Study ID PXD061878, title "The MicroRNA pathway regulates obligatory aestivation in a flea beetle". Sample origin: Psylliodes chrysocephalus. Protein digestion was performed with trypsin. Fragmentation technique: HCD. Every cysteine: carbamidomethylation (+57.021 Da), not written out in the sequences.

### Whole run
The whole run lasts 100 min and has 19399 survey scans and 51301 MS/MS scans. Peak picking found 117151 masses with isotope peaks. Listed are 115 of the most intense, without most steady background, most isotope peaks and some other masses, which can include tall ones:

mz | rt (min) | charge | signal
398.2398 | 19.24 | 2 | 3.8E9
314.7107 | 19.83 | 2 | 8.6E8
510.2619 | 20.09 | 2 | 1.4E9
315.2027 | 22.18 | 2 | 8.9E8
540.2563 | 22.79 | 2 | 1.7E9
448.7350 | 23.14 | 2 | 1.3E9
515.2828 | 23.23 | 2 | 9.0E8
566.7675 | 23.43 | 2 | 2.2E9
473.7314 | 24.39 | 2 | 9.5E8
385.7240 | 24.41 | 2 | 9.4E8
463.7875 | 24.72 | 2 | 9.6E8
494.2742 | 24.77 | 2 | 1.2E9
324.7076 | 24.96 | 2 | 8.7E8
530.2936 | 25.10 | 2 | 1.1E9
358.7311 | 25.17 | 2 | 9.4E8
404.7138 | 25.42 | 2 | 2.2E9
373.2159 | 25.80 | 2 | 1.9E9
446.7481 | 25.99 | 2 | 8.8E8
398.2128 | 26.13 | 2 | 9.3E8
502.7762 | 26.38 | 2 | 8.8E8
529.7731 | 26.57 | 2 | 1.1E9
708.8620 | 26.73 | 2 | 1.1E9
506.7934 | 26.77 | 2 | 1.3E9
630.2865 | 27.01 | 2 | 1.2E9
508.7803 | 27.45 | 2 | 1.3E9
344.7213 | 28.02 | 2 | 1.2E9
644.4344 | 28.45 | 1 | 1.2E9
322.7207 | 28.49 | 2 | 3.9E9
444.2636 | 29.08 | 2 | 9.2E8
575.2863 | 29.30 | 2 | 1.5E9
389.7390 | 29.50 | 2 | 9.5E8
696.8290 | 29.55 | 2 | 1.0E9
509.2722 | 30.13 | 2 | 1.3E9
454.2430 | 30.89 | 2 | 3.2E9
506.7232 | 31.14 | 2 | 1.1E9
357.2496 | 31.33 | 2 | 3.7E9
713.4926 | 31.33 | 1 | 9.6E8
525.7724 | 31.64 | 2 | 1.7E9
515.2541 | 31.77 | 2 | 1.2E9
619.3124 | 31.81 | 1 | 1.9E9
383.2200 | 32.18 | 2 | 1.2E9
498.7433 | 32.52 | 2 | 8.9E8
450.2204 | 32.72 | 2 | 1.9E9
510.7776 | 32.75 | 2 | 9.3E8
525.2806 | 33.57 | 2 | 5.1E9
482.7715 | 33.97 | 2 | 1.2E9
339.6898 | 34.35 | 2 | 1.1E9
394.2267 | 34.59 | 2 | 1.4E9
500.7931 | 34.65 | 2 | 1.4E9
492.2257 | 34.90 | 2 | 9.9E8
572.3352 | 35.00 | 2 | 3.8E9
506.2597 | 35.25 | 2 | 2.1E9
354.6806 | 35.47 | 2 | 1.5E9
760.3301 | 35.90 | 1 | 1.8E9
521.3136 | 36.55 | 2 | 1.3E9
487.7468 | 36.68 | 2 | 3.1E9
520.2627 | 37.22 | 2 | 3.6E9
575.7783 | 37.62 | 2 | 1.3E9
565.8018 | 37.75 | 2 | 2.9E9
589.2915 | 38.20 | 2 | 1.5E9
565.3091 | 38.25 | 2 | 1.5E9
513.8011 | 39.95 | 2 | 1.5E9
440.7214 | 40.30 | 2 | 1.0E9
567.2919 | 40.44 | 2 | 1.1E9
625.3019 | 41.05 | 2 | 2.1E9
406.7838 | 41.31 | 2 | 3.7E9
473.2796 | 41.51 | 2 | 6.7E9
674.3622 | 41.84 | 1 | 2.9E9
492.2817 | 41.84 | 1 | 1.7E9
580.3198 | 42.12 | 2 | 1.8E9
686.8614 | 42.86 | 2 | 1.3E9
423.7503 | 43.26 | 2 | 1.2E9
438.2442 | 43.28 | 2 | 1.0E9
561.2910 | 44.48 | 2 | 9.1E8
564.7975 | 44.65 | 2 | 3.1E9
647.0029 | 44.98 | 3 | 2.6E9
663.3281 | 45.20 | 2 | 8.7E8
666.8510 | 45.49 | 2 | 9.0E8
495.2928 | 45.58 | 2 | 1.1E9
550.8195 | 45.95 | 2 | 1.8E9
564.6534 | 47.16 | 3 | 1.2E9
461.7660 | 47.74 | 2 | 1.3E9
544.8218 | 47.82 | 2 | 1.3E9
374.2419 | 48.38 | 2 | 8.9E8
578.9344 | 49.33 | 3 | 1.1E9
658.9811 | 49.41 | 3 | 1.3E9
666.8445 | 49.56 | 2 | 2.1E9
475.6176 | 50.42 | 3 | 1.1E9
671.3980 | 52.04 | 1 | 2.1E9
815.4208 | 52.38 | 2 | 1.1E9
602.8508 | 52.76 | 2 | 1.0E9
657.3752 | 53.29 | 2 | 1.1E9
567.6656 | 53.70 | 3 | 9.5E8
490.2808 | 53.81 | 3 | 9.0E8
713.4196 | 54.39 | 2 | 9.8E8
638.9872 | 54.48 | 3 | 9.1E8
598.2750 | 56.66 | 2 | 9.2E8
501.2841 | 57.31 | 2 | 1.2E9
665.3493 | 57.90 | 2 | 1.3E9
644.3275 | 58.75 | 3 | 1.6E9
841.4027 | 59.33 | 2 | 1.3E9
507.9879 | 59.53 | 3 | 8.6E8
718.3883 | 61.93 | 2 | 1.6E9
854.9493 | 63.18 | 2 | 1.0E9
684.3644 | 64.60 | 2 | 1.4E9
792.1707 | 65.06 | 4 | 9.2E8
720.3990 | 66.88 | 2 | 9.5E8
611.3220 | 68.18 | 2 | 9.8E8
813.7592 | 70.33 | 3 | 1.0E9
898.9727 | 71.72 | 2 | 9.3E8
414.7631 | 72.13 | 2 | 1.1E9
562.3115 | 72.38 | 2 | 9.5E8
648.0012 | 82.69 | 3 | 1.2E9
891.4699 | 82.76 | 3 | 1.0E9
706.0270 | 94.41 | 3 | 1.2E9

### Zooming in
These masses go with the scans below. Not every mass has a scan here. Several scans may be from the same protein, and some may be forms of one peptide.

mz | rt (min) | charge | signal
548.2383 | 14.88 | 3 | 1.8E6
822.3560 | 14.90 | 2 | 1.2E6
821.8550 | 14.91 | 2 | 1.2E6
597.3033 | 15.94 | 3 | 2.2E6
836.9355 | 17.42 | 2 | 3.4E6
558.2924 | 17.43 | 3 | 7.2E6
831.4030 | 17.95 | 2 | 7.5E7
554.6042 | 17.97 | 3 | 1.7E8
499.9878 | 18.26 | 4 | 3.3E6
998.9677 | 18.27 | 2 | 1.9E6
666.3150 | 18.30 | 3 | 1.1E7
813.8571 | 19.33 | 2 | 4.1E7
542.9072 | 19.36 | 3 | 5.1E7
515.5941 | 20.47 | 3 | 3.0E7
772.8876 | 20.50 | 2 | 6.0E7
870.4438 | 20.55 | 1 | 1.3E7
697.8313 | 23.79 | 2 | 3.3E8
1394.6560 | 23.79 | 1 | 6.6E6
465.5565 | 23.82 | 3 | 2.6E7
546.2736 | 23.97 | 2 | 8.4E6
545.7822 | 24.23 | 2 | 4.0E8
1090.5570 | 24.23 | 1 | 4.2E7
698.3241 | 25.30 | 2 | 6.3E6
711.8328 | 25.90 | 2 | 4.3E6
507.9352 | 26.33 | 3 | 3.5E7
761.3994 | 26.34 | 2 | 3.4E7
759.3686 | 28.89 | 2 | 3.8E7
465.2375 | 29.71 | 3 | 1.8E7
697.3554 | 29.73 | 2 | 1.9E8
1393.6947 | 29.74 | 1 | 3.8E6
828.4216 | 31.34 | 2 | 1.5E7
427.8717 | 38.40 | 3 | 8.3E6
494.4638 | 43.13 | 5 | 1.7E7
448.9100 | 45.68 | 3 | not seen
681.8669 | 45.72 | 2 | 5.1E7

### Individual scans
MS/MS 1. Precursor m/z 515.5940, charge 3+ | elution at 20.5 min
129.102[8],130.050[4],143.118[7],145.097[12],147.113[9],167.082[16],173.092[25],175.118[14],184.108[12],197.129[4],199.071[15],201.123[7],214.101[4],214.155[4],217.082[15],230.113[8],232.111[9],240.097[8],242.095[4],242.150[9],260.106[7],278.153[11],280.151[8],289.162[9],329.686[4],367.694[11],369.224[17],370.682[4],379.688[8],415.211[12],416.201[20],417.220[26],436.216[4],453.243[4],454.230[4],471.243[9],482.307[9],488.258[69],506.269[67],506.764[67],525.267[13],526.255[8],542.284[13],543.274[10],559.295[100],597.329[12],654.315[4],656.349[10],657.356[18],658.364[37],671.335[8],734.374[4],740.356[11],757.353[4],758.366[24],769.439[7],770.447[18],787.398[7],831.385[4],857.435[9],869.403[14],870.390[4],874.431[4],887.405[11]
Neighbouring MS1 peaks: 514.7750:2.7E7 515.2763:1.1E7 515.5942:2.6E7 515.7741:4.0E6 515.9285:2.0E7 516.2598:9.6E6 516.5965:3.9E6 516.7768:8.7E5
Interpreted peaks:
y1 +R: 175.118
y2 +N: 289.162
y3 +Q: 417.220
y4 +A: 488.258
y5 +A: 559.295
y5^2: 280.151
y6 +V: 658.364
y6^2: 329.686
y7 +E: 787.398
y8 +S: 874.431
b2 +QL: 242.150
b5 +TQA: 542.284
b6 +E: 671.335
b7 +S: 758.366
b8 +E: 887.405
b4-18: 453.243
b4-17: 454.230
b5-17: 525.267
b6-17: 654.315
b7-18: 740.356
b8-18: 869.403
b8-17: 870.390
a2: 214.155
internal-ES-18: 199.071
internal-ES: 217.082
internal-TQ: 230.113
Sequence: QLTQAESEVAAQNR
How sure: confident, 99%

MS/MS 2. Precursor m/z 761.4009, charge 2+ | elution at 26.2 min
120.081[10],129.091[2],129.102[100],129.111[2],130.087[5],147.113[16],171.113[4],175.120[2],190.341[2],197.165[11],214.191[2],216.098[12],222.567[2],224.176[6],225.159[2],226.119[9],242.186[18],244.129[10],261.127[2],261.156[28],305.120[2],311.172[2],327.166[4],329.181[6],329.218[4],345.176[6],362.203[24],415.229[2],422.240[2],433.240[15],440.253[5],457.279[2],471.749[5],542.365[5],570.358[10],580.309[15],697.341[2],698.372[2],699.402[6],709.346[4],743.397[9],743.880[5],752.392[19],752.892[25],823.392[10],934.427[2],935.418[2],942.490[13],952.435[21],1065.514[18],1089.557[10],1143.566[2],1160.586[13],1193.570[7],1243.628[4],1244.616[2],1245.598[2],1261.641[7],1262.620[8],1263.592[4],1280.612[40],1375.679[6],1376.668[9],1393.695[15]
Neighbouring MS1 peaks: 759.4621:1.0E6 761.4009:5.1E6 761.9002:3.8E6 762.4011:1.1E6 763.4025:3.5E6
Interpreted peaks:
y1 +K: 147.113
y2 +N: 261.156
y3 +T: 362.203
y4 +A: 433.240
y5 +F: 580.309
y6 +E: 709.346
y7 +N: 823.392
y8 +E: 952.435
y9 +I: 1065.514
y10 +Q: 1193.570
y11 +S: 1280.612
y12 +L: 1393.695
y12^2: 697.341
b2 +KL: 242.186
b3 +S: 329.218
b4 +Q: 457.279
b5 +I: 570.358
b6 +E: 699.402
b8 +NE: 942.490
b8^2: 471.749
b9 +F: 1089.557
b10 +A: 1160.586
b11 +T: 1261.641
b12 +N: 1375.679
y1-18: 129.102
y1-17: 130.087
y2-17: 244.129
y3-17: 345.176
y4-18: 415.229
y8-18: 934.427
y8-17: 935.418
y11-17: 1263.592
y12-17: 1376.668
b2-18: 224.176
b2-17: 225.159
b4-17: 440.253
b10-17: 1143.566
b11-18: 1243.628
b11-17: 1244.616
a2: 214.191
a5: 542.365
p-18^2: 752.392
p-17^2: 752.892
internal-SQ: 216.098
internal-LSQ-18: 311.172
internal-LSQ: 329.181
immonium F: 120.081
Sequence: KLSQIENEFATNK
How sure: confident, 99%

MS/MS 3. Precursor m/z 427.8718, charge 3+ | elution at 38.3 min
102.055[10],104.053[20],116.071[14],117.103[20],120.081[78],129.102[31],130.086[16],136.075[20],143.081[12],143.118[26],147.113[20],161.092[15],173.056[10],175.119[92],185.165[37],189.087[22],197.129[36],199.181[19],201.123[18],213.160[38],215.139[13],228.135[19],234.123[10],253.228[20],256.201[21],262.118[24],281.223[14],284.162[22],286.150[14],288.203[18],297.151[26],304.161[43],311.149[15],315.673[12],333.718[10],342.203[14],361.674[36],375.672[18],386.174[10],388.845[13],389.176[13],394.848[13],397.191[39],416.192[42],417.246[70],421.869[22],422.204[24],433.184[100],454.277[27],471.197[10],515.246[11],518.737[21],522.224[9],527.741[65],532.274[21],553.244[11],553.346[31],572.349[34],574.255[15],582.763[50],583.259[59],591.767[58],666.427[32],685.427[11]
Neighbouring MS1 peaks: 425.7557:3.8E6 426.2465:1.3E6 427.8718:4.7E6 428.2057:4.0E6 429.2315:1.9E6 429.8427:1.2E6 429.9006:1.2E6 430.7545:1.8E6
Interpreted peaks:
y1 +R: 175.119
y2 +E: 304.161
y3 +L: 417.246
y4 +D: 532.274
y7^2 +IE(ca)E: 471.197
y8^2 +L: 527.741
y9^2 +Q: 591.767
y9^3: 394.848
b2 +VQ: 228.135
y2-18: 286.150
y4-17: 515.246
y8-18^2: 518.737
y9-18^2: 582.763
y9-17^2: 583.259
p-18^3: 421.869
internal-QLIE(ca): 522.224
immonium E: 102.055
p-18^3 isotope: 422.204
Sequence: VQLIEEDLER with a calcium ion in place of two protons (+37.947 Da); the site is not settled
How sure: probable, 90%

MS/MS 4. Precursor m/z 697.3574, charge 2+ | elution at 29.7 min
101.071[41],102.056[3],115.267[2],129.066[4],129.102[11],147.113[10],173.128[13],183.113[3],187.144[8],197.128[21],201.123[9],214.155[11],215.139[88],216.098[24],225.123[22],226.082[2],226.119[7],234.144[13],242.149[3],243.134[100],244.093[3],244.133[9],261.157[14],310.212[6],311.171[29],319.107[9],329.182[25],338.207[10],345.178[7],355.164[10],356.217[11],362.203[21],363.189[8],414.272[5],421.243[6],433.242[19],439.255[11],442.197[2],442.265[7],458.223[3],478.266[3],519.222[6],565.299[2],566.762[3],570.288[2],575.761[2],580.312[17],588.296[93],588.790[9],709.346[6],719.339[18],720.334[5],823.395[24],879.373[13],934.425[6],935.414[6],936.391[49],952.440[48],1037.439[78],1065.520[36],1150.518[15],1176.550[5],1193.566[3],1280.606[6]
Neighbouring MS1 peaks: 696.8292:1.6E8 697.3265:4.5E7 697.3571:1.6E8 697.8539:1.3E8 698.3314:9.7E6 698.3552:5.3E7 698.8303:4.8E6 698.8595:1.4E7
Against scan 2, this peptide measures about 128.09 Da lighter. The peaks in common include scan 2's y4, y5, y6, y7, y8, y9, y10 and y11. Moved by the same mass: scan 2's b5 to 442.265 (b4 here).
Interpreted peaks:
y1 +K: 147.113
y2 +N: 261.157
y3 +T: 362.203
y4 +A: 433.242
y5 +F: 580.312
y6 +E: 709.346
y7 +N: 823.395
y8 +E: 952.440
y9 +I: 1065.520
y10 +Q: 1193.566
y11 +S: 1280.606
b2 +LS: 201.123
b3 +Q: 329.182
b4 +I: 442.265
y1-18: 129.102
y2-17: 244.133
y3-17: 345.178
y8-18: 934.425
y8-17: 935.414
y10-17: 1176.550
y10-18^2: 588.296
y10-17^2: 588.790
b2-18: 183.113
b3-18: 311.171
a2: 173.128
a4: 414.272
internal-SQIE: 458.223
immonium Q: 101.071
immonium E: 102.056
Sequence: LSQIENEFATNK
How sure: probable, 90%
Apparently also in the isolation window: ELITGCMPQESK, charge 2, m/z 696.83; its peaks: y2 234.144, b2 243.134, b3 356.217, y3 363.189, y6 719.339, y7 879.373, y8 936.391, y9 1037.439, y10 1150.518

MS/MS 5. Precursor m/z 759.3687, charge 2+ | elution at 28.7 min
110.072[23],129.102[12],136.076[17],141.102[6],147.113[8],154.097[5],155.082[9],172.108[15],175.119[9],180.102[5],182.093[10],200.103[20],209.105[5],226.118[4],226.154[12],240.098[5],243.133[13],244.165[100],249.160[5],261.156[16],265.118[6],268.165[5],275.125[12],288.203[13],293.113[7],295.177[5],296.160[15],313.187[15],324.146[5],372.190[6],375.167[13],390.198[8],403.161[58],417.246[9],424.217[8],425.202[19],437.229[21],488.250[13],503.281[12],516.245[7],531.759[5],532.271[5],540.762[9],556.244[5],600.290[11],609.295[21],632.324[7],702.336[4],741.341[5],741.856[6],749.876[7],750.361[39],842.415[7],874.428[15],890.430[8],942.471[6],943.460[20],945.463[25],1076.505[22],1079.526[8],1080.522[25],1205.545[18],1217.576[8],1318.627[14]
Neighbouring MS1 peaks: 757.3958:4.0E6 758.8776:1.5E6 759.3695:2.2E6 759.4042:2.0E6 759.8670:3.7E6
Interpreted peaks:
y1 +K: 147.113
y2 +N: 261.156
y3 +E: 390.198
y4 +L: 503.281
y5 +E: 632.324
y7 +NQ: 874.428
y8 +A: 945.463
y9 +M: 1076.505
y10 +E: 1205.545
y11 +L: 1318.627
b2 +QA: 200.103
b3 +L: 313.187
y1-18: 129.102
y3-18: 372.190
b2-18: 182.093
b3-18: 295.177
b3-17: 296.160
b4-18: 424.217
b4-17: 425.202
b5-17: 556.244
a2: 172.108
p-18^2: 750.361
Sequence: QALEMANQELENK
How sure: confident, 99%

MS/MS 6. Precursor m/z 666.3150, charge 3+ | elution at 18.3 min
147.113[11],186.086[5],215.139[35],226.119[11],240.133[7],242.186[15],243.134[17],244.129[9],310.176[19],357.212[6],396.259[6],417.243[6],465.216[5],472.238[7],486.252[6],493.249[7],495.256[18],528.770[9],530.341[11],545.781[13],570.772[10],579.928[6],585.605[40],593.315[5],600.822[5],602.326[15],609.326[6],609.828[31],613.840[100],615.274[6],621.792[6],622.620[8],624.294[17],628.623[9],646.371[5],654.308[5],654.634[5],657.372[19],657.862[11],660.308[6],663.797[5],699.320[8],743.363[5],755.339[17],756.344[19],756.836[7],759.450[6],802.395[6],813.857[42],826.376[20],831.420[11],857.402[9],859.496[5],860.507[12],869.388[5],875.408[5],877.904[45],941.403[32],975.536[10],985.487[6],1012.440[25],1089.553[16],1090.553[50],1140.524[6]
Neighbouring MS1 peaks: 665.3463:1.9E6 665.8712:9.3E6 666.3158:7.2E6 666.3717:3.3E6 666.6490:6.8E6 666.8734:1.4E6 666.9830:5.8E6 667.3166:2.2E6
Interpreted peaks:
y1 +K: 147.113
y2 +Y: 310.176
y4 +GQ: 495.256
y5 +E: 624.294
y6 +M: 755.339
y7 +A: 826.376
y8 +D: 941.403
y9 +A: 1012.440
y10 +K: 1140.524
y10^2: 570.772
y12^2 +AD: 663.797
y13^2 +A: 699.320
y14^2 +N: 756.344
y15^2 +D: 813.857
y16^2 +K: 877.904
y16^3: 585.605
y17^3 +E: 628.623
b2 +LE: 243.134
b4 +KD: 486.252
b8: 857.402
b9 +K: 985.487
b9^2: 493.249
b10^2 +A: 528.770
y16-17^2: 869.388
b6-17: 654.308
a2: 215.139
p-18^3: 660.308
internal-NA: 186.086
internal-KD: 244.129
Sequence: LEKDNAADKADAMEGQYK
How sure: confident, 99%
Apparently also in the isolation window: LKDDTLDNLRK, charge 2, m/z 665.87; its peaks: b2 242.186, b3 357.212, b4 472.238, y4 530.341, y7 859.496, y9 1089.553

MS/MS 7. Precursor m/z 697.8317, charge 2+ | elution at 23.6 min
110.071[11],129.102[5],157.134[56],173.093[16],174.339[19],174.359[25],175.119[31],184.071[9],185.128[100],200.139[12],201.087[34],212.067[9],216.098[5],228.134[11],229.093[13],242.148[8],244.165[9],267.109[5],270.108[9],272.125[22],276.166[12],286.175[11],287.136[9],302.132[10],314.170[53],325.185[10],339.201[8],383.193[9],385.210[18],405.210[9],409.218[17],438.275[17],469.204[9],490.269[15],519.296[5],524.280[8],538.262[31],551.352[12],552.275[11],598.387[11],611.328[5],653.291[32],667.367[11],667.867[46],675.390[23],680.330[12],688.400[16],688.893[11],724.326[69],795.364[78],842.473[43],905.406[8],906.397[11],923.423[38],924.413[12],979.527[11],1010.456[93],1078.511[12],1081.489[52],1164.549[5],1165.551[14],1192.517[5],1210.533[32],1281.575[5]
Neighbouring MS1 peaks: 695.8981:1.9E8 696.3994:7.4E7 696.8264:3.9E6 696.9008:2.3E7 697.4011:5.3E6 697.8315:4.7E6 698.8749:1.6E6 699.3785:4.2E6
Interpreted peaks:
y1 +R: 175.119
y3 +SF: 409.218
y4 +E: 538.262
y5 +D: 653.291
y6 +A: 724.326
y7 +A: 795.364
y8 +Q: 923.423
y9 +S: 1010.456
y10 +A: 1081.489
y11 +E: 1210.533
y12 +A: 1281.575
b2 +LA: 185.128
b3 +E: 314.170
b4 +A: 385.210
y8-18: 905.406
y8-17: 906.397
y11-18: 1192.517
a2: 157.134
a3: 286.175
internal-AE-28: 173.093
internal-AE: 201.087
internal-SQ: 216.098
internal-AEA: 272.125
internal-ASQ: 287.136
Sequence: LAEASQAADESFR
How sure: confident, 99%

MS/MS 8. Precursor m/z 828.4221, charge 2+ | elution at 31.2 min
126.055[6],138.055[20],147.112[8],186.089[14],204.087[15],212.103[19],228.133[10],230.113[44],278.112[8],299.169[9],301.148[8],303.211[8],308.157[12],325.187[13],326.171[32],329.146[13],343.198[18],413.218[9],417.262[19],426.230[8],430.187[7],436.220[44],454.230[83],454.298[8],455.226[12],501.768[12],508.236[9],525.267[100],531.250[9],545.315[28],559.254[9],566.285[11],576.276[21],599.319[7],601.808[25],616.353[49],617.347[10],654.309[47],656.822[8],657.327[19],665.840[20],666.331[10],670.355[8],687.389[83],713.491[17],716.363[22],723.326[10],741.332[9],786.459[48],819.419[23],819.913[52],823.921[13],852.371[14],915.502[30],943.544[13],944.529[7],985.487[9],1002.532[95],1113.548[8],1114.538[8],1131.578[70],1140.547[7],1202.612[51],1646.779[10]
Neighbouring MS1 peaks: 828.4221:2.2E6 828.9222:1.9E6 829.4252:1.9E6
Interpreted peaks:
y1 +K: 147.112
y2 +R: 303.211
y3 +N: 417.262
y4 +Q: 545.315
y5 +A: 616.353
y6 +A: 687.389
y7 +V: 786.459
y8 +E: 915.502
y9 +S: 1002.532
y9^2: 501.768
y10 +E: 1131.578
y10^2: 566.285
y11 +A: 1202.612
y11^2: 601.808
y12^2 +Q: 665.840
y13^2 +T: 716.363
b3 +(pyro)-QLT: 326.171
b4 +Q: 454.230
b5 +A: 525.267
b6 +E: 654.309
y5-17: 599.319
y10-17: 1114.538
y12-17^2: 657.327
b3-18: 308.157
b4-18: 436.220
b5-17: 508.236
b7-18: 723.326
b8-18: 852.371
p-18^2: 819.419
p-17^2: 819.913
internal-TQ-18: 212.103
internal-TQ: 230.113
internal-TQA: 301.148
internal-LTQ-18: 325.187
internal-QAE: 329.146
internal-LTQ: 343.198
Sequence: (pyro)-QLTQAESEVAAQNRK
How sure: confident, 99%

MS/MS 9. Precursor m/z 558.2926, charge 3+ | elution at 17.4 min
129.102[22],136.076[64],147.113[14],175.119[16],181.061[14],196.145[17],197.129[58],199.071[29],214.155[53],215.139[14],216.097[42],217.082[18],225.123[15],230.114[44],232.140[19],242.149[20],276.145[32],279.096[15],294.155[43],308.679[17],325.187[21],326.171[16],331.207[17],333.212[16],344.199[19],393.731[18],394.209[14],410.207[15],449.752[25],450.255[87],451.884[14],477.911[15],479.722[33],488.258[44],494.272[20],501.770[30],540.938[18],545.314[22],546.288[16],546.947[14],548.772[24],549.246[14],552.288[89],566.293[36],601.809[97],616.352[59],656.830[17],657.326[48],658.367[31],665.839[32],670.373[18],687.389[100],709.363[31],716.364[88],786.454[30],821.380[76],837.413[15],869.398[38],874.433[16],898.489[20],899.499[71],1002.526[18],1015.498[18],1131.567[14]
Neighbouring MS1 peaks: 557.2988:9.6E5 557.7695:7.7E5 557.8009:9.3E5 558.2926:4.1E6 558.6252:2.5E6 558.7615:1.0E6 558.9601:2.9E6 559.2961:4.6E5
Relative to scan 8, this peptide measures about 17.03 Da heavier. Shared peaks include scan 8's y7, y9, y9^2, y10, y10^2, y11^2, y12^2 and y13^2.
Interpreted peaks:
y1 +K: 147.113
y4 +QNR: 545.314
y5 +A: 616.352
y5^2: 308.679
y6 +A: 687.389
y6^2: 344.199
y7 +V: 786.454
y7^2: 393.731
y9 +SE: 1002.526
y9^2: 501.770
y10 +E: 1131.567
y10^2: 566.293
y11^2 +A: 601.809
y12^2 +Q: 665.839
y13^2 +T: 716.364
y13^3: 477.911
b2 +QL: 242.149
y1-18: 129.102
y12-18^2: 656.830
y12-17^2: 657.326
b2-17: 225.123
b3-18: 325.187
b3-17: 326.171
b8-18: 869.398
a2: 214.155
p-18^3: 552.288
internal-LT-18: 197.129
internal-ES-18: 199.071
internal-LT: 215.139
internal-ES: 217.082
internal-TQ: 230.114
Sequence: QLTQAESEVAAQNRK
How sure: confident, 99%

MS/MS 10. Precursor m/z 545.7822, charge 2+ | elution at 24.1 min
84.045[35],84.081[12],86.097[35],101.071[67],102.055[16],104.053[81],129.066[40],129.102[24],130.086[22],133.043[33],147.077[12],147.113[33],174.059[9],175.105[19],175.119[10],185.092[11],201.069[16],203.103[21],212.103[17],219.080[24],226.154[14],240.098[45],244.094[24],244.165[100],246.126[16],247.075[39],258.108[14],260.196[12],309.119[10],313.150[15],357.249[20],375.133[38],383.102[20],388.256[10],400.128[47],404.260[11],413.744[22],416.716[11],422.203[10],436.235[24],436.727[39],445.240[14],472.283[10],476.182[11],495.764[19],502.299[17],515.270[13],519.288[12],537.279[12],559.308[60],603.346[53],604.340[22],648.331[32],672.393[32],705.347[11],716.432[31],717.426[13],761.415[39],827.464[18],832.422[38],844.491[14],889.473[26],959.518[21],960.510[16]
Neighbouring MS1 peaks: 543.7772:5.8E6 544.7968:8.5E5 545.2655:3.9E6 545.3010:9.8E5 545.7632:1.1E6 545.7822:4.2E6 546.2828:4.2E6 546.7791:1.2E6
Interpreted peaks:
y1 +K: 147.113
y2 +L: 260.196
y3 +Q: 388.256
y4 +N: 502.299
y5 +T: 603.346
y6 +L: 716.432
y7 +Q: 844.491
y8 +D: 959.518
b2 +MD: 247.075
b3 +Q: 375.133
y1-18: 129.102
y1-17: 130.086
y7-17: 827.464
y7-18^2: 413.744
a2: 219.080
immonium Q-17: 84.045
immonium K-17: 84.081
immonium L/I: 86.097
immonium Q: 101.071
immonium M: 104.053
Sequence: MDQLTNQLK
How sure: confident, 99%

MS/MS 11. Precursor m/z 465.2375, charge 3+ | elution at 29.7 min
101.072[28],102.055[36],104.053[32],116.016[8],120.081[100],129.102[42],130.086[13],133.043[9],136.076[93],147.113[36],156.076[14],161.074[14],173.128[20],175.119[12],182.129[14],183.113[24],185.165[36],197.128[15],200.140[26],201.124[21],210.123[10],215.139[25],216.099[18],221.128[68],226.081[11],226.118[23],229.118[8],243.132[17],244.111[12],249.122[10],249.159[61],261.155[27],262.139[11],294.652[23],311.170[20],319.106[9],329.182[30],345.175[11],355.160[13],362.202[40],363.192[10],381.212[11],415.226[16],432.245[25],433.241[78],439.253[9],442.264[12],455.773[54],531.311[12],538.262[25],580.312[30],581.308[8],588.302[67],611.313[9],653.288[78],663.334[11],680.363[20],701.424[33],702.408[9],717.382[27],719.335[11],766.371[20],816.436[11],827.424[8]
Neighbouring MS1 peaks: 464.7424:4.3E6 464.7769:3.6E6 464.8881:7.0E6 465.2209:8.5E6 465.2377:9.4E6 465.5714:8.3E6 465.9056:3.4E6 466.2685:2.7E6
The same neutral mass as scan 4, in a different charge state and at about the same time. Shared peaks include scan 4's b2, b3, b4, y1, y2, y3, y4 and y5.
Interpreted peaks:
y1 +K: 147.113
y2 +N: 261.155
y3 +T: 362.202
y4 +A: 433.241
y5 +F: 580.312
b2 +LS: 201.124
b3 +Q: 329.182
b4 +I: 442.264
y1-18: 129.102
y1-17: 130.086
y3-17: 345.175
y4-18: 415.226
b2-18: 183.113
b3-18: 311.170
a2: 173.128
immonium Q: 101.072
immonium E: 102.055
immonium F: 120.081
Sequence: LSQIENEFATNK
How sure: confident, 99%

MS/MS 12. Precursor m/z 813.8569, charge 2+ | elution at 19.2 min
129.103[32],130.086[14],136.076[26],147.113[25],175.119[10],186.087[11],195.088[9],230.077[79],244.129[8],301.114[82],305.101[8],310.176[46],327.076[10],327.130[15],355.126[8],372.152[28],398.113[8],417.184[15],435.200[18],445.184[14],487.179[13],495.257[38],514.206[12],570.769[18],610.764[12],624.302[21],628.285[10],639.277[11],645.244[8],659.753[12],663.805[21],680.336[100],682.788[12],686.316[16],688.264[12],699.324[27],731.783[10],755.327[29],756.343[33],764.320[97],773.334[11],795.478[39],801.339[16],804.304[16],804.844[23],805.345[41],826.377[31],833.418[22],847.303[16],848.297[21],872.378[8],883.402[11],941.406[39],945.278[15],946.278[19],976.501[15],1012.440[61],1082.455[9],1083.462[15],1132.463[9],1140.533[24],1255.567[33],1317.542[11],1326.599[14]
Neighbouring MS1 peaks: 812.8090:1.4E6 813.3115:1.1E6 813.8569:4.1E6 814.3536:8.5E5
Relative to scan 6, the neutral mass is about 370.22 Da lighter. The peaks in common include that scan's y7, y8, y9, y10, y10^2, y12^2, y13^2 and y14^2. Shifted by that mass: scan 6's b8 to 487.179 (b5 here).
Interpreted peaks:
y1 +K: 147.113
y2 +Y: 310.176
y4 +GQ: 495.257
y5 +E: 624.302
y7 +AM: 826.377
y8 +D: 941.406
y9 +A: 1012.440
y10 +K: 1140.533
y10^2: 570.769
y11 +D: 1255.567
y11^2: 628.285
y12 +A: 1326.599
y12^2: 663.805
y13^2 +A: 699.324
y14^2 +N: 756.343
b2 +DN: 230.077
b3 +A: 301.114
b4 +A: 372.152
b5 +D: 487.179
b7 +KA: 686.316
b8 +D: 801.339
b9 +A: 872.378
b11 +ME: 1132.463
b13 +GQ: 1317.542
y1-18: 129.103
y1-17: 130.086
b4-17: 355.126
p-18^2: 804.844
p-17^2: 805.345
internal-NA: 186.087
internal-DK: 244.129
immonium Y: 136.076
Sequence: DNAADKADAMEGQYK
How sure: confident, 99%

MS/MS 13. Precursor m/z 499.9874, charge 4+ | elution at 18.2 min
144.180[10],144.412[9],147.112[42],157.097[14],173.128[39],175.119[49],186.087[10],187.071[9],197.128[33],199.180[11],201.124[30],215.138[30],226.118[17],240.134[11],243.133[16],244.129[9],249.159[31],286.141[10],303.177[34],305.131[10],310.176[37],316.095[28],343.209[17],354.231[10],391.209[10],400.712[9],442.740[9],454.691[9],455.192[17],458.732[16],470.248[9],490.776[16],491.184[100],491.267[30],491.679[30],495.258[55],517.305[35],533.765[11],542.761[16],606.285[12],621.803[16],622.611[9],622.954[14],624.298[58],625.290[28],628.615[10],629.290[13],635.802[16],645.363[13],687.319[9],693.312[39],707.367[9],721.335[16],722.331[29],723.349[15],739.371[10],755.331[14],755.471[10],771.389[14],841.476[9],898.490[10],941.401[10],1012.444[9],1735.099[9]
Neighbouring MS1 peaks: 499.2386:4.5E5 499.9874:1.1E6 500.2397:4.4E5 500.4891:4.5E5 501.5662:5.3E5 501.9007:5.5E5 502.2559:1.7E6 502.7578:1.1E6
Same neutral mass as scan 6, in a different charge state and at about the same time. Shared peaks include that scan's y1, y2, y4, y5, y6, y8, y9 and y17^3.
Interpreted peaks:
y1 +K: 147.112
y2 +Y: 310.176
y4 +GQ: 495.258
y5 +E: 624.298
y6 +M: 755.331
y8 +DA: 941.401
y9 +A: 1012.444
y17^3: 628.615
b2 +LE: 243.133
b12^2: 621.803
b13^2 +M: 687.319
y5-18: 606.285
a2: 215.138
Sequence: LEKDNAADKADAMEGQYK
How sure: confident, 99%

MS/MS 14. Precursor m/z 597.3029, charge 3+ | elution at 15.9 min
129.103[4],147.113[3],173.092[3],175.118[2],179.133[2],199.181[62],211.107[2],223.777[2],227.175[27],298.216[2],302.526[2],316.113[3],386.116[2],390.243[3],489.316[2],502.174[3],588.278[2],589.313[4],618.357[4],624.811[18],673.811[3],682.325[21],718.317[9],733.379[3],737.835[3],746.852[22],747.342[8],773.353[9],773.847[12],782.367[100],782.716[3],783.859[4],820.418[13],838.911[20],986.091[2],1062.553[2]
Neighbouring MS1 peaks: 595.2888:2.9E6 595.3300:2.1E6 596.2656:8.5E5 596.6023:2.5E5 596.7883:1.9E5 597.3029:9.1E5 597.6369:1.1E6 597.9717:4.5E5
Interpreted peaks:
y1 +K: 147.113
y3 +SR: 390.243
y4 +V: 489.316
y5 +E: 618.357
y6 +D: 733.379
y7 +S: 820.418
y9 +NK: 1062.553
y11^2 +AD: 624.811
y12^2 +D: 682.325
y13^2 +E: 746.852
y14^2 +A: 782.367
y15^2 +L: 838.911
b2 +LL: 227.175
b3 +A: 298.216
y1-18: 129.103
y12-17^2: 673.811
y13-18^2: 737.835
y14-18^2: 773.353
y14-17^2: 773.847
a2: 199.181
internal-AED: 316.113
Sequence: LLAEDADNKSDEVSRK
How sure: confident, 99%

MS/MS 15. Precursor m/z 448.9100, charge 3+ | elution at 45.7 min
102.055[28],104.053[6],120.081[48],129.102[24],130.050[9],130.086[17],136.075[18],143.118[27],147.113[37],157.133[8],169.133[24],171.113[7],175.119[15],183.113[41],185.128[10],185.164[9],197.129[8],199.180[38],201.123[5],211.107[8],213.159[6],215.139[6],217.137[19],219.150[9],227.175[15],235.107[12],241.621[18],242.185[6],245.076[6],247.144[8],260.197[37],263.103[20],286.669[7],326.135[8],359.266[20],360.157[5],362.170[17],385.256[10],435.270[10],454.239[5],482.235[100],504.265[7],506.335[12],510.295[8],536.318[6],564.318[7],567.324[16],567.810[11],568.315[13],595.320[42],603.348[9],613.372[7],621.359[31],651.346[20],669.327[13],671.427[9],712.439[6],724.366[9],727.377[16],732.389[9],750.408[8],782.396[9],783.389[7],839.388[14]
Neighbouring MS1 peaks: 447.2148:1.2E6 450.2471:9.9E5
Interpreted peaks:
y1 +K: 147.113
y2 +L: 260.197
y3 +V: 359.266
y4 +F: 506.335
y5 +D: 621.359
y6 +E: 750.408
y8^2 +RL: 510.295
y9^2 +D: 567.810
b2 +E(-h2o)V: 211.107
b3 +D: 326.135
b4 +R: 482.235
b4^2: 241.621
b5 +L: 595.320
b6 +E: 724.366
b7 +D: 839.388
y1-18: 129.102
y1-17: 130.086
y2-18: 242.185
y5-18: 603.348
y6-18: 732.389
a2: 183.113
a4: 454.239
a5: 567.324
internal-VL-28: 185.164
internal-VL: 213.159
internal-FV-28: 219.150
internal-DF-28: 235.107
internal-ED: 245.076
internal-FV: 247.144
internal-DF: 263.103
internal-DFV: 362.170
immonium E: 102.055
immonium F: 120.081
y9^2 isotope: 568.315
Sequence: E(-h2o)VDRLEDFVLK
How sure: possible, 45%
Other contenders: EVD(-h2o)RLEDFVLK (unlikely, 35%)

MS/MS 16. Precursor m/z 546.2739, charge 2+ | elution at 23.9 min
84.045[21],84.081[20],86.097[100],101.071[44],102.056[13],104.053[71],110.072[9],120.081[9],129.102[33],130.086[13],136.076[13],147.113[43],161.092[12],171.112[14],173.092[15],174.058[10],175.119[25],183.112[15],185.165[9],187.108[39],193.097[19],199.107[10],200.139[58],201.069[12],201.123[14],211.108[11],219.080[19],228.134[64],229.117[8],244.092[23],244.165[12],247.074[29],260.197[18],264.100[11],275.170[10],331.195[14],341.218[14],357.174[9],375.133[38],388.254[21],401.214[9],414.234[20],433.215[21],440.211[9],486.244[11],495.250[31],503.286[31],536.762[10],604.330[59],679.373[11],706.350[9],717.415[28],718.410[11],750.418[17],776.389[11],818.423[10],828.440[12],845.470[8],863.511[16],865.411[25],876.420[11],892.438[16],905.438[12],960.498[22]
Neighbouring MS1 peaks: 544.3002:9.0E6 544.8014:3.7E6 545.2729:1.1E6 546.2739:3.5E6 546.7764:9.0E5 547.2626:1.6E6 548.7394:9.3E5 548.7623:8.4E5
Relative to scan 10, this peptide measures about 0.98 Da heavier. Shared peaks include that scan's b2, b3, y1, y2 and y3. Shifted by that mass: that scan's y4 to 503.286, y5 to 604.330, y6 to 717.415, y7 to 845.470, y8 to 960.498.
Interpreted peaks:
y1 +K: 147.113
y2 +L: 260.197
y3 +Q: 388.254
y4 +N(deam): 503.286
y5 +T: 604.330
y6 +L: 717.415
y7 +Q: 845.470
y8 +D: 960.498
b2 +MD: 247.074
b3 +Q: 375.133
y1-18: 129.102
y1-17: 130.086
y7-17: 828.440
y7-18^2: 414.234
a2: 219.080
internal-DQL: 357.174
immonium Q-17: 84.045
immonium K-17: 84.081
immonium L/I: 86.097
immonium Q: 101.071
immonium M: 104.053
Sequence: MDQLTN(deam)QLK
How sure: probable, 90%
Other contenders: MDQLTNQ(deam)LK (unlikely, 5%)

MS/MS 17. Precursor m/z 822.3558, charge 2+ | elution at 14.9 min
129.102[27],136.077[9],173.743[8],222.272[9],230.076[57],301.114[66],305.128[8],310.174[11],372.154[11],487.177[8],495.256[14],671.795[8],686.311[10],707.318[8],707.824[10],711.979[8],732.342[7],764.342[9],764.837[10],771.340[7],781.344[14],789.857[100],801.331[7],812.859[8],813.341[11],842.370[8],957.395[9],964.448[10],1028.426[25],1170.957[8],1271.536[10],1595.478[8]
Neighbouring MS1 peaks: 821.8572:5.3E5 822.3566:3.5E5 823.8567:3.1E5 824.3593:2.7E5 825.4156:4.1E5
Interpreted peaks:
y2 +YK: 310.174
y4 +GQ: 495.256
y6 +M(ox)E: 771.340
y7 +A: 842.370
y8 +D: 957.395
y9 +A: 1028.426
y11 +DK: 1271.536
y12^2 +A: 671.795
y13^2 +A: 707.318
y14^2 +N: 764.342
b2 +DN: 230.076
b3 +A: 301.114
b4 +A: 372.154
b5 +D: 487.177
b7 +KA: 686.311
b8 +D: 801.331
y1-18: 129.102
y14-64^2: 732.342
p-64^2: 789.857
p-18^2: 812.859
p-17^2: 813.341
immonium Y: 136.077
y13^2 isotope: 707.824
y14^2 isotope: 764.837
Sequence: DNAADKADAM(ox)EGQYK with an M+1 precursor
How sure: confident, 99%

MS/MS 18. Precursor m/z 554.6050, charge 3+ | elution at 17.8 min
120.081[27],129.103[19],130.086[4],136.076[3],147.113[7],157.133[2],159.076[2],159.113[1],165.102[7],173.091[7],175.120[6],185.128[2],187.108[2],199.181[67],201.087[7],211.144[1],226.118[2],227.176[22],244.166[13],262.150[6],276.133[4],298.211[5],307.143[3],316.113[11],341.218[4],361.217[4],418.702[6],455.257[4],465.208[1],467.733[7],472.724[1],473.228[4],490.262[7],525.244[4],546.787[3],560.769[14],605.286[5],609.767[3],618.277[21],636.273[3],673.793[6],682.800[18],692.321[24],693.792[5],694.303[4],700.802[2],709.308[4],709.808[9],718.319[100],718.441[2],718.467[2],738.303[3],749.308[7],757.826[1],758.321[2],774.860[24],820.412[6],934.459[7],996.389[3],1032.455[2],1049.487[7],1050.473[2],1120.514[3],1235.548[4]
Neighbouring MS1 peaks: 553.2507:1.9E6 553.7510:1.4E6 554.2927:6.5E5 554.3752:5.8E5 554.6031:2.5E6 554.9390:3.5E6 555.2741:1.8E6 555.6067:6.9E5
Compared with scan 14, this peptide measures about 128.09 Da lighter. The peaks in common include that scan's b2 and b3. Shifted by that mass: that scan's y3 to 262.150 (y2 here), y4 to 361.217 (y3 here), y5 to 490.262 (y4 here), y6 to 605.286 (y5 here), y7 to 692.321 (y6 here).
Interpreted peaks:
y1 +R: 175.120
y2 +S: 262.150
y3 +V: 361.217
y4 +E: 490.262
y5 +D: 605.286
y6 +S: 692.321
y7 +K: 820.412
y8 +N: 934.459
y8^2: 467.733
y9 +D: 1049.487
y9^2: 525.244
y10 +A: 1120.514
y10^2: 560.769
y11 +D: 1235.548
y11^2: 618.277
y12^2 +E: 682.800
y13^2 +A: 718.319
y14^2 +L: 774.860
b2 +LL: 227.176
b3 +A: 298.211
y4-17: 473.228
y9-17: 1032.455
y11-17^2: 609.767
y12-18^2: 673.793
y13-18^2: 709.308
y13-17^2: 709.808
a2: 199.181
internal-LA-28: 157.133
internal-VS-28: 159.113
internal-AE-28: 173.091
internal-LA: 185.128
internal-VS: 187.108
internal-AE: 201.087
internal-AED: 316.113
Sequence: LLAEDADNKSDEVSR
How sure: confident, 99%

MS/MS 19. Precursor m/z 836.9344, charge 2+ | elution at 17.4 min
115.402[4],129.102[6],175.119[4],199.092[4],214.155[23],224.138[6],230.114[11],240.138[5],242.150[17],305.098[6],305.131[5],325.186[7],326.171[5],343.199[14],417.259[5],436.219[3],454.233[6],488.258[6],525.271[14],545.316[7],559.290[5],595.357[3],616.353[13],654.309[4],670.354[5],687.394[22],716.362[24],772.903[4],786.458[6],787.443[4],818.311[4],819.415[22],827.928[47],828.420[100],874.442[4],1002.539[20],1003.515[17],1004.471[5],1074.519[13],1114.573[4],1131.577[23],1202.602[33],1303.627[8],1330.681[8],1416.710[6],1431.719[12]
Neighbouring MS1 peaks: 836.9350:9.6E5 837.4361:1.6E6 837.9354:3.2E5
The same neutral mass as scan 9, in a different charge state and at about the same time. Shared peaks include scan 9's b2, y4, y5, y6, y7, y9, y10 and y13^2.
Interpreted peaks:
y3 +NRK: 417.259
y4 +Q: 545.316
y5 +A: 616.353
y6 +A: 687.394
y7 +V: 786.458
y9 +SE: 1002.539
y10 +E: 1131.577
y11 +A: 1202.602
y12 +Q: 1330.681
y13 +T: 1431.719
y13^2: 716.362
y14^2 +L: 772.903
b2 +QL: 242.150
b3 +T: 343.199
y1-18: 129.102
y6-17: 670.354
b2-18: 224.138
b3-18: 325.186
b3-17: 326.171
b4-17: 454.233
b5-17: 525.271
b6-17: 654.309
a2: 214.155
p-18^2: 827.928
p-17^2: 828.420
internal-TQ: 230.114
Sequence: QLTQAESEVAAQNRK
How sure: confident, 99%

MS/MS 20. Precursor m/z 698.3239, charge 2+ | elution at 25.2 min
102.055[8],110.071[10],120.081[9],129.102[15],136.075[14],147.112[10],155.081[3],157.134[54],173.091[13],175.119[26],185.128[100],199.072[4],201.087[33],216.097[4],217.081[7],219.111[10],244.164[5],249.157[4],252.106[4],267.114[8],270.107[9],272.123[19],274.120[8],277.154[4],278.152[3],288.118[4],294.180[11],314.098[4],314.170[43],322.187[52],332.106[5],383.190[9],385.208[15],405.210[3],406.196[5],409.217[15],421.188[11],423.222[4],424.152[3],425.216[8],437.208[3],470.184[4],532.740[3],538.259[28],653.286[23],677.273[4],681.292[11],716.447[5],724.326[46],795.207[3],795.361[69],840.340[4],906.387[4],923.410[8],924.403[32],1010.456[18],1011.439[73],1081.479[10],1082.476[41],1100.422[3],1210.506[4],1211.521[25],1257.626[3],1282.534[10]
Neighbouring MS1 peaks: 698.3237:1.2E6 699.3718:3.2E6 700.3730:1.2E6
Against scan 7, this peptide measures about 0.98 Da heavier. Shared peaks include scan 7's b3, b4, y1, y3, y4, y5, y6 and y7. Moved by the same mass: scan 7's y8 to 924.403, y9 to 1011.439, y10 to 1082.476, y11 to 1211.521.
Interpreted peaks:
y1 +R: 175.119
y2 +F: 322.187
y3 +S: 409.217
y4 +E: 538.259
y5 +D: 653.286
y6 +A: 724.326
y7 +A: 795.361
y8 +Q(deam): 924.403
y9 +S: 1011.439
y10 +A: 1082.476
y11 +E: 1211.521
b2 +LA: 185.128
b3 +E: 314.170
b4 +A: 385.208
y8-18: 906.387
y10-18^2: 532.740
a2: 157.134
internal-AE-28: 173.091
internal-SQ(deam)-18: 199.072
internal-AE: 201.087
internal-SQ(deam): 217.081
internal-EAS-18: 270.107
internal-AEA: 272.123
internal-EAS: 288.118
internal-DES-18: 314.098
internal-DES: 332.106
immonium E: 102.055
immonium F: 120.081
Sequence: LAEASQ(deam)AADESFR
How sure: confident, 99%

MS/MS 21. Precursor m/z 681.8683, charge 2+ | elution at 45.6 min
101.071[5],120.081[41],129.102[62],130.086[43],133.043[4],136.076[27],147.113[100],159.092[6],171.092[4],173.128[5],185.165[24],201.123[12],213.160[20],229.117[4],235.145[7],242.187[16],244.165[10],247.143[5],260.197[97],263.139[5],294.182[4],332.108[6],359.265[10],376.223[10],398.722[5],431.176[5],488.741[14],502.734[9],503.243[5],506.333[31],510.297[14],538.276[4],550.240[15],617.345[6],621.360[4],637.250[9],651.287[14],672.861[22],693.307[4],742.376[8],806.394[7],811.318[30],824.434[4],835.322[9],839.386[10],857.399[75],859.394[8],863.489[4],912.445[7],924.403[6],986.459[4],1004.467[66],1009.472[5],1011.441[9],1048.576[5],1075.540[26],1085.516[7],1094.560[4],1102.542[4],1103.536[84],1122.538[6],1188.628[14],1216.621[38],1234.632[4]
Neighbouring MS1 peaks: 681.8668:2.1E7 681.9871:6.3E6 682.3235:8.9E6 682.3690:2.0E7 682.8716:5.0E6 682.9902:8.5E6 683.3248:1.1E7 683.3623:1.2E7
Interpreted peaks:
y1 +K: 147.113
y2 +L: 260.197
y3 +V: 359.265
y4 +F: 506.333
y5 +D: 621.360
y7 +LE: 863.489
y8^2 +R: 510.297
y10^2 +VD: 617.345
b2 +EV: 229.117
b6: 742.376
b7 +D: 857.399
b8 +F: 1004.467
b8^2: 502.734
b9 +V: 1103.536
b10 +L: 1216.621
y1-18: 129.102
y1-17: 130.086
y2-18: 242.187
b7-18: 839.386
b8-18: 986.459
b9-18: 1085.516
a2: 201.123
a9: 1075.540
a10: 1188.628
p-18^2: 672.861
internal-VL-28: 185.165
internal-VL: 213.160
internal-FV: 247.143
immonium F: 120.081
Sequence: EVDRLEDFVLK
How sure: confident, 99%

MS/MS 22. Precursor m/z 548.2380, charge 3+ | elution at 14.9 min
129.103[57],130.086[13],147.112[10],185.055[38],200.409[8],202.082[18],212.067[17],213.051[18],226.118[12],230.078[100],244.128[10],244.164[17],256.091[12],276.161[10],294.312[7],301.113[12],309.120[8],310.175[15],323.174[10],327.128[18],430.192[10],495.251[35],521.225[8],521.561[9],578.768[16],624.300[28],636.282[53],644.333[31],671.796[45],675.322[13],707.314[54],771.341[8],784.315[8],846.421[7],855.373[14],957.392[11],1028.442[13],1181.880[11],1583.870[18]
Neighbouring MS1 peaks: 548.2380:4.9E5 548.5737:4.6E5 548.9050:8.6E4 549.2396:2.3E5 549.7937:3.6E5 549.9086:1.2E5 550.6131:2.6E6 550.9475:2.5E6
Compared with scan 12, this peptide measures about 15.99 Da heavier. Shared peaks include that scan's b2, b3, y1, y2, y4 and y5. Moved by the same mass, divided by the ion's charge: scan 12's y8 to 957.392, y9 to 1028.442, y10^2 to 578.768, y11^2 to 636.282, y12^2 to 671.796.
Interpreted peaks:
y1 +K: 147.112
y2 +Y: 310.175
y4 +GQ: 495.251
y5 +E: 624.300
y6 +M(ox): 771.341
y8 +DA: 957.392
y9 +A: 1028.442
y10^2 +K: 578.768
y11^2 +D: 636.282
y12^2 +A: 671.796
y13^2 +A: 707.314
b2 +DN: 230.078
b3 +A: 301.113
y1-18: 129.103
y1-17: 130.086
y13-64^2: 675.322
b2-18: 212.067
b2-17: 213.051
b8-17: 784.315
a2: 202.082
internal-DK: 244.128
internal-DKAD: 430.192
Sequence: DNAADKADAM(ox)EGQYK
How sure: confident, 99%

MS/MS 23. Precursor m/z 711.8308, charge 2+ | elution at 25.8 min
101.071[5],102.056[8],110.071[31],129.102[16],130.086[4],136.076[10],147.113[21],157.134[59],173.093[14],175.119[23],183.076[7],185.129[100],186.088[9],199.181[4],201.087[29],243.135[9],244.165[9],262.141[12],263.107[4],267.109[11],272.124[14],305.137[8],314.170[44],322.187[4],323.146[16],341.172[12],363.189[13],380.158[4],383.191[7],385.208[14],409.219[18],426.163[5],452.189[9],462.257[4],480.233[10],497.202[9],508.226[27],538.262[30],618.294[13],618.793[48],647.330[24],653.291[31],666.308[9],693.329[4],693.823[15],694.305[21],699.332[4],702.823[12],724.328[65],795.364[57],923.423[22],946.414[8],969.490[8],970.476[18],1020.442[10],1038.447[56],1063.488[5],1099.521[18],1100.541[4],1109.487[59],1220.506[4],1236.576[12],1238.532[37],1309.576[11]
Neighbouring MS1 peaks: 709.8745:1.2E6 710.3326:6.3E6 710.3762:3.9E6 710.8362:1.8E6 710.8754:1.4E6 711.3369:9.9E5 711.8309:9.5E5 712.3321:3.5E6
Relative to scan 7, the neutral mass is about 28.00 Da heavier. Recurring here: that scan's b4, y1, y3, y4, y5, y6, y7 and y8. Shifted by that mass: scan 7's y9 to 1038.447, y10 to 1109.487, y11 to 1238.532, y12 to 1309.576.
Interpreted peaks:
y1 +R: 175.119
y2 +F: 322.187
y3 +S: 409.219
y4 +E: 538.262
y5 +D: 653.291
y6 +A: 724.328
y7 +A: 795.364
y8 +Q: 923.423
y9 +S(fo): 1038.447
y10 +A: 1109.487
y11 +E: 1238.532
y12 +A: 1309.576
b2 +LA: 185.129
b3 +E: 314.170
b4 +A: 385.208
b7 +S(fo)QA: 699.332
y9-18: 1020.442
a2: 157.134
p-18^2: 702.823
internal-AE-28: 173.093
internal-AE-18: 183.076
internal-AE: 201.087
internal-AEA: 272.124
immonium Q: 101.071
immonium E: 102.056
Sequence: LAEAS(fo)QAADESFR
How sure: probable, 90%

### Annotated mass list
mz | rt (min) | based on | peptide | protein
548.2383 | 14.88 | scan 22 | DNAADKADAM(ox)EGQYK | Tropomyosin (A0A9P0GL25)
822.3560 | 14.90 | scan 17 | DNAADKADAM(ox)EGQYK with an M+1 precursor | Tropomyosin (A0A9P0GL25)
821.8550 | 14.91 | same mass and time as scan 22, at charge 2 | DNAADKADAM(ox)EGQYK | Tropomyosin (A0A9P0GL25)
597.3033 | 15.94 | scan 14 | LLAEDADNKSDEVSRK | Tropomyosin (A0A9P0GL25)
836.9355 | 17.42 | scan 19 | QLTQAESEVAAQNRK | Tropomyosin (A0A9P0GL25)
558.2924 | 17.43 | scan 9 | QLTQAESEVAAQNRK | Tropomyosin (A0A9P0GL25)
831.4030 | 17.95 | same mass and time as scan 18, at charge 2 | LLAEDADNKSDEVSR | Tropomyosin (A0A9P0GL25)
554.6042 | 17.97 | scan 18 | LLAEDADNKSDEVSR | Tropomyosin (A0A9P0GL25)
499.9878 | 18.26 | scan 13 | LEKDNAADKADAMEGQYK | Tropomyosin (A0A9P0GL25)
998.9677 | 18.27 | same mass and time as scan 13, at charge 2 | LEKDNAADKADAMEGQYK | Tropomyosin (A0A9P0GL25)
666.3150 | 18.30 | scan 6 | LEKDNAADKADAMEGQYK | Tropomyosin (A0A9P0GL25)
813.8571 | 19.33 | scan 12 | DNAADKADAMEGQYK | Tropomyosin (A0A9P0GL25)
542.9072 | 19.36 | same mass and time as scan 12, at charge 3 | DNAADKADAMEGQYK | Tropomyosin (A0A9P0GL25)
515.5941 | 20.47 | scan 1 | QLTQAESEVAAQNR | Tropomyosin (A0A9P0GL25)
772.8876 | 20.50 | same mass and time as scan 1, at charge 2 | QLTQAESEVAAQNR | Tropomyosin (A0A9P0GL25)
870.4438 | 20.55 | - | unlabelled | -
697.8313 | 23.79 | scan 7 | LAEASQAADESFR | Tropomyosin (A0A9P0GL25)
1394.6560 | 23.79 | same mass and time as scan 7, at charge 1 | LAEASQAADESFR | Tropomyosin (A0A9P0GL25)
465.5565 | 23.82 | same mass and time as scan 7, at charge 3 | LAEASQAADESFR | Tropomyosin (A0A9P0GL25)
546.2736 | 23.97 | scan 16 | MDQLTN(deam)QLK (site uncertain) | Tropomyosin (A0A9P0GL25)
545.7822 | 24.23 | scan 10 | MDQLTNQLK | Tropomyosin (A0A9P0GL25)
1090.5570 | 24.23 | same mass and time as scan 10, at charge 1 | MDQLTNQLK | Tropomyosin (A0A9P0GL25)
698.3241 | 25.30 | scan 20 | LAEASQ(deam)AADESFR | Tropomyosin (A0A9P0GL25)
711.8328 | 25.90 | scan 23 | LAEAS(fo)QAADESFR | Tropomyosin (A0A9P0GL25)
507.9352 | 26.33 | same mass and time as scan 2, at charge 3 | KLSQIENEFATNK | Tropomyosin (A0A9P0GL25)
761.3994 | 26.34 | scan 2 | KLSQIENEFATNK | Tropomyosin (A0A9P0GL25)
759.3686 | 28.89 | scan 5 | QALEMANQELENK | Tropomyosin (A0A9P0GL25)
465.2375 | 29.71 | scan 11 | LSQIENEFATNK | Tropomyosin (A0A9P0GL25)
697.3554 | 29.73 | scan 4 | LSQIENEFATNK | Tropomyosin (A0A9P0GL25)
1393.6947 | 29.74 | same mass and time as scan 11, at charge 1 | LSQIENEFATNK | Tropomyosin (A0A9P0GL25)
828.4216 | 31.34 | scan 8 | (pyro)-QLTQAESEVAAQNRK | Tropomyosin (A0A9P0GL25)
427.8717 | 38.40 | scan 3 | VQLIEEDLER with a calcium ion in place of two protons (+37.947 Da); the site is not settled | Tropomyosin (A0A9P0GL25)
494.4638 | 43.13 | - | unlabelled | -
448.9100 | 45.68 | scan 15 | E(-h2o)VDRLEDFVLK (only a guess) | a variant or close relative of Tropomyosin (A0A9P0GL25), if the peptide is right
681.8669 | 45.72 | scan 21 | EVDRLEDFVLK | a variant or close relative of Tropomyosin (A0A9P0GL25)

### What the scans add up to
- Scans 1, 2, 3, 4, 5, 6, 7, 8, 9, 10, 11, 12, 13, 14, 16, 17, 18, 19, 20, 21, 22 and 23: 13 peptides of Tropomyosin (PSYICH_LOCUS13360, A0A9P0GL25) or of its close relatives. Scan 15 may belong here too.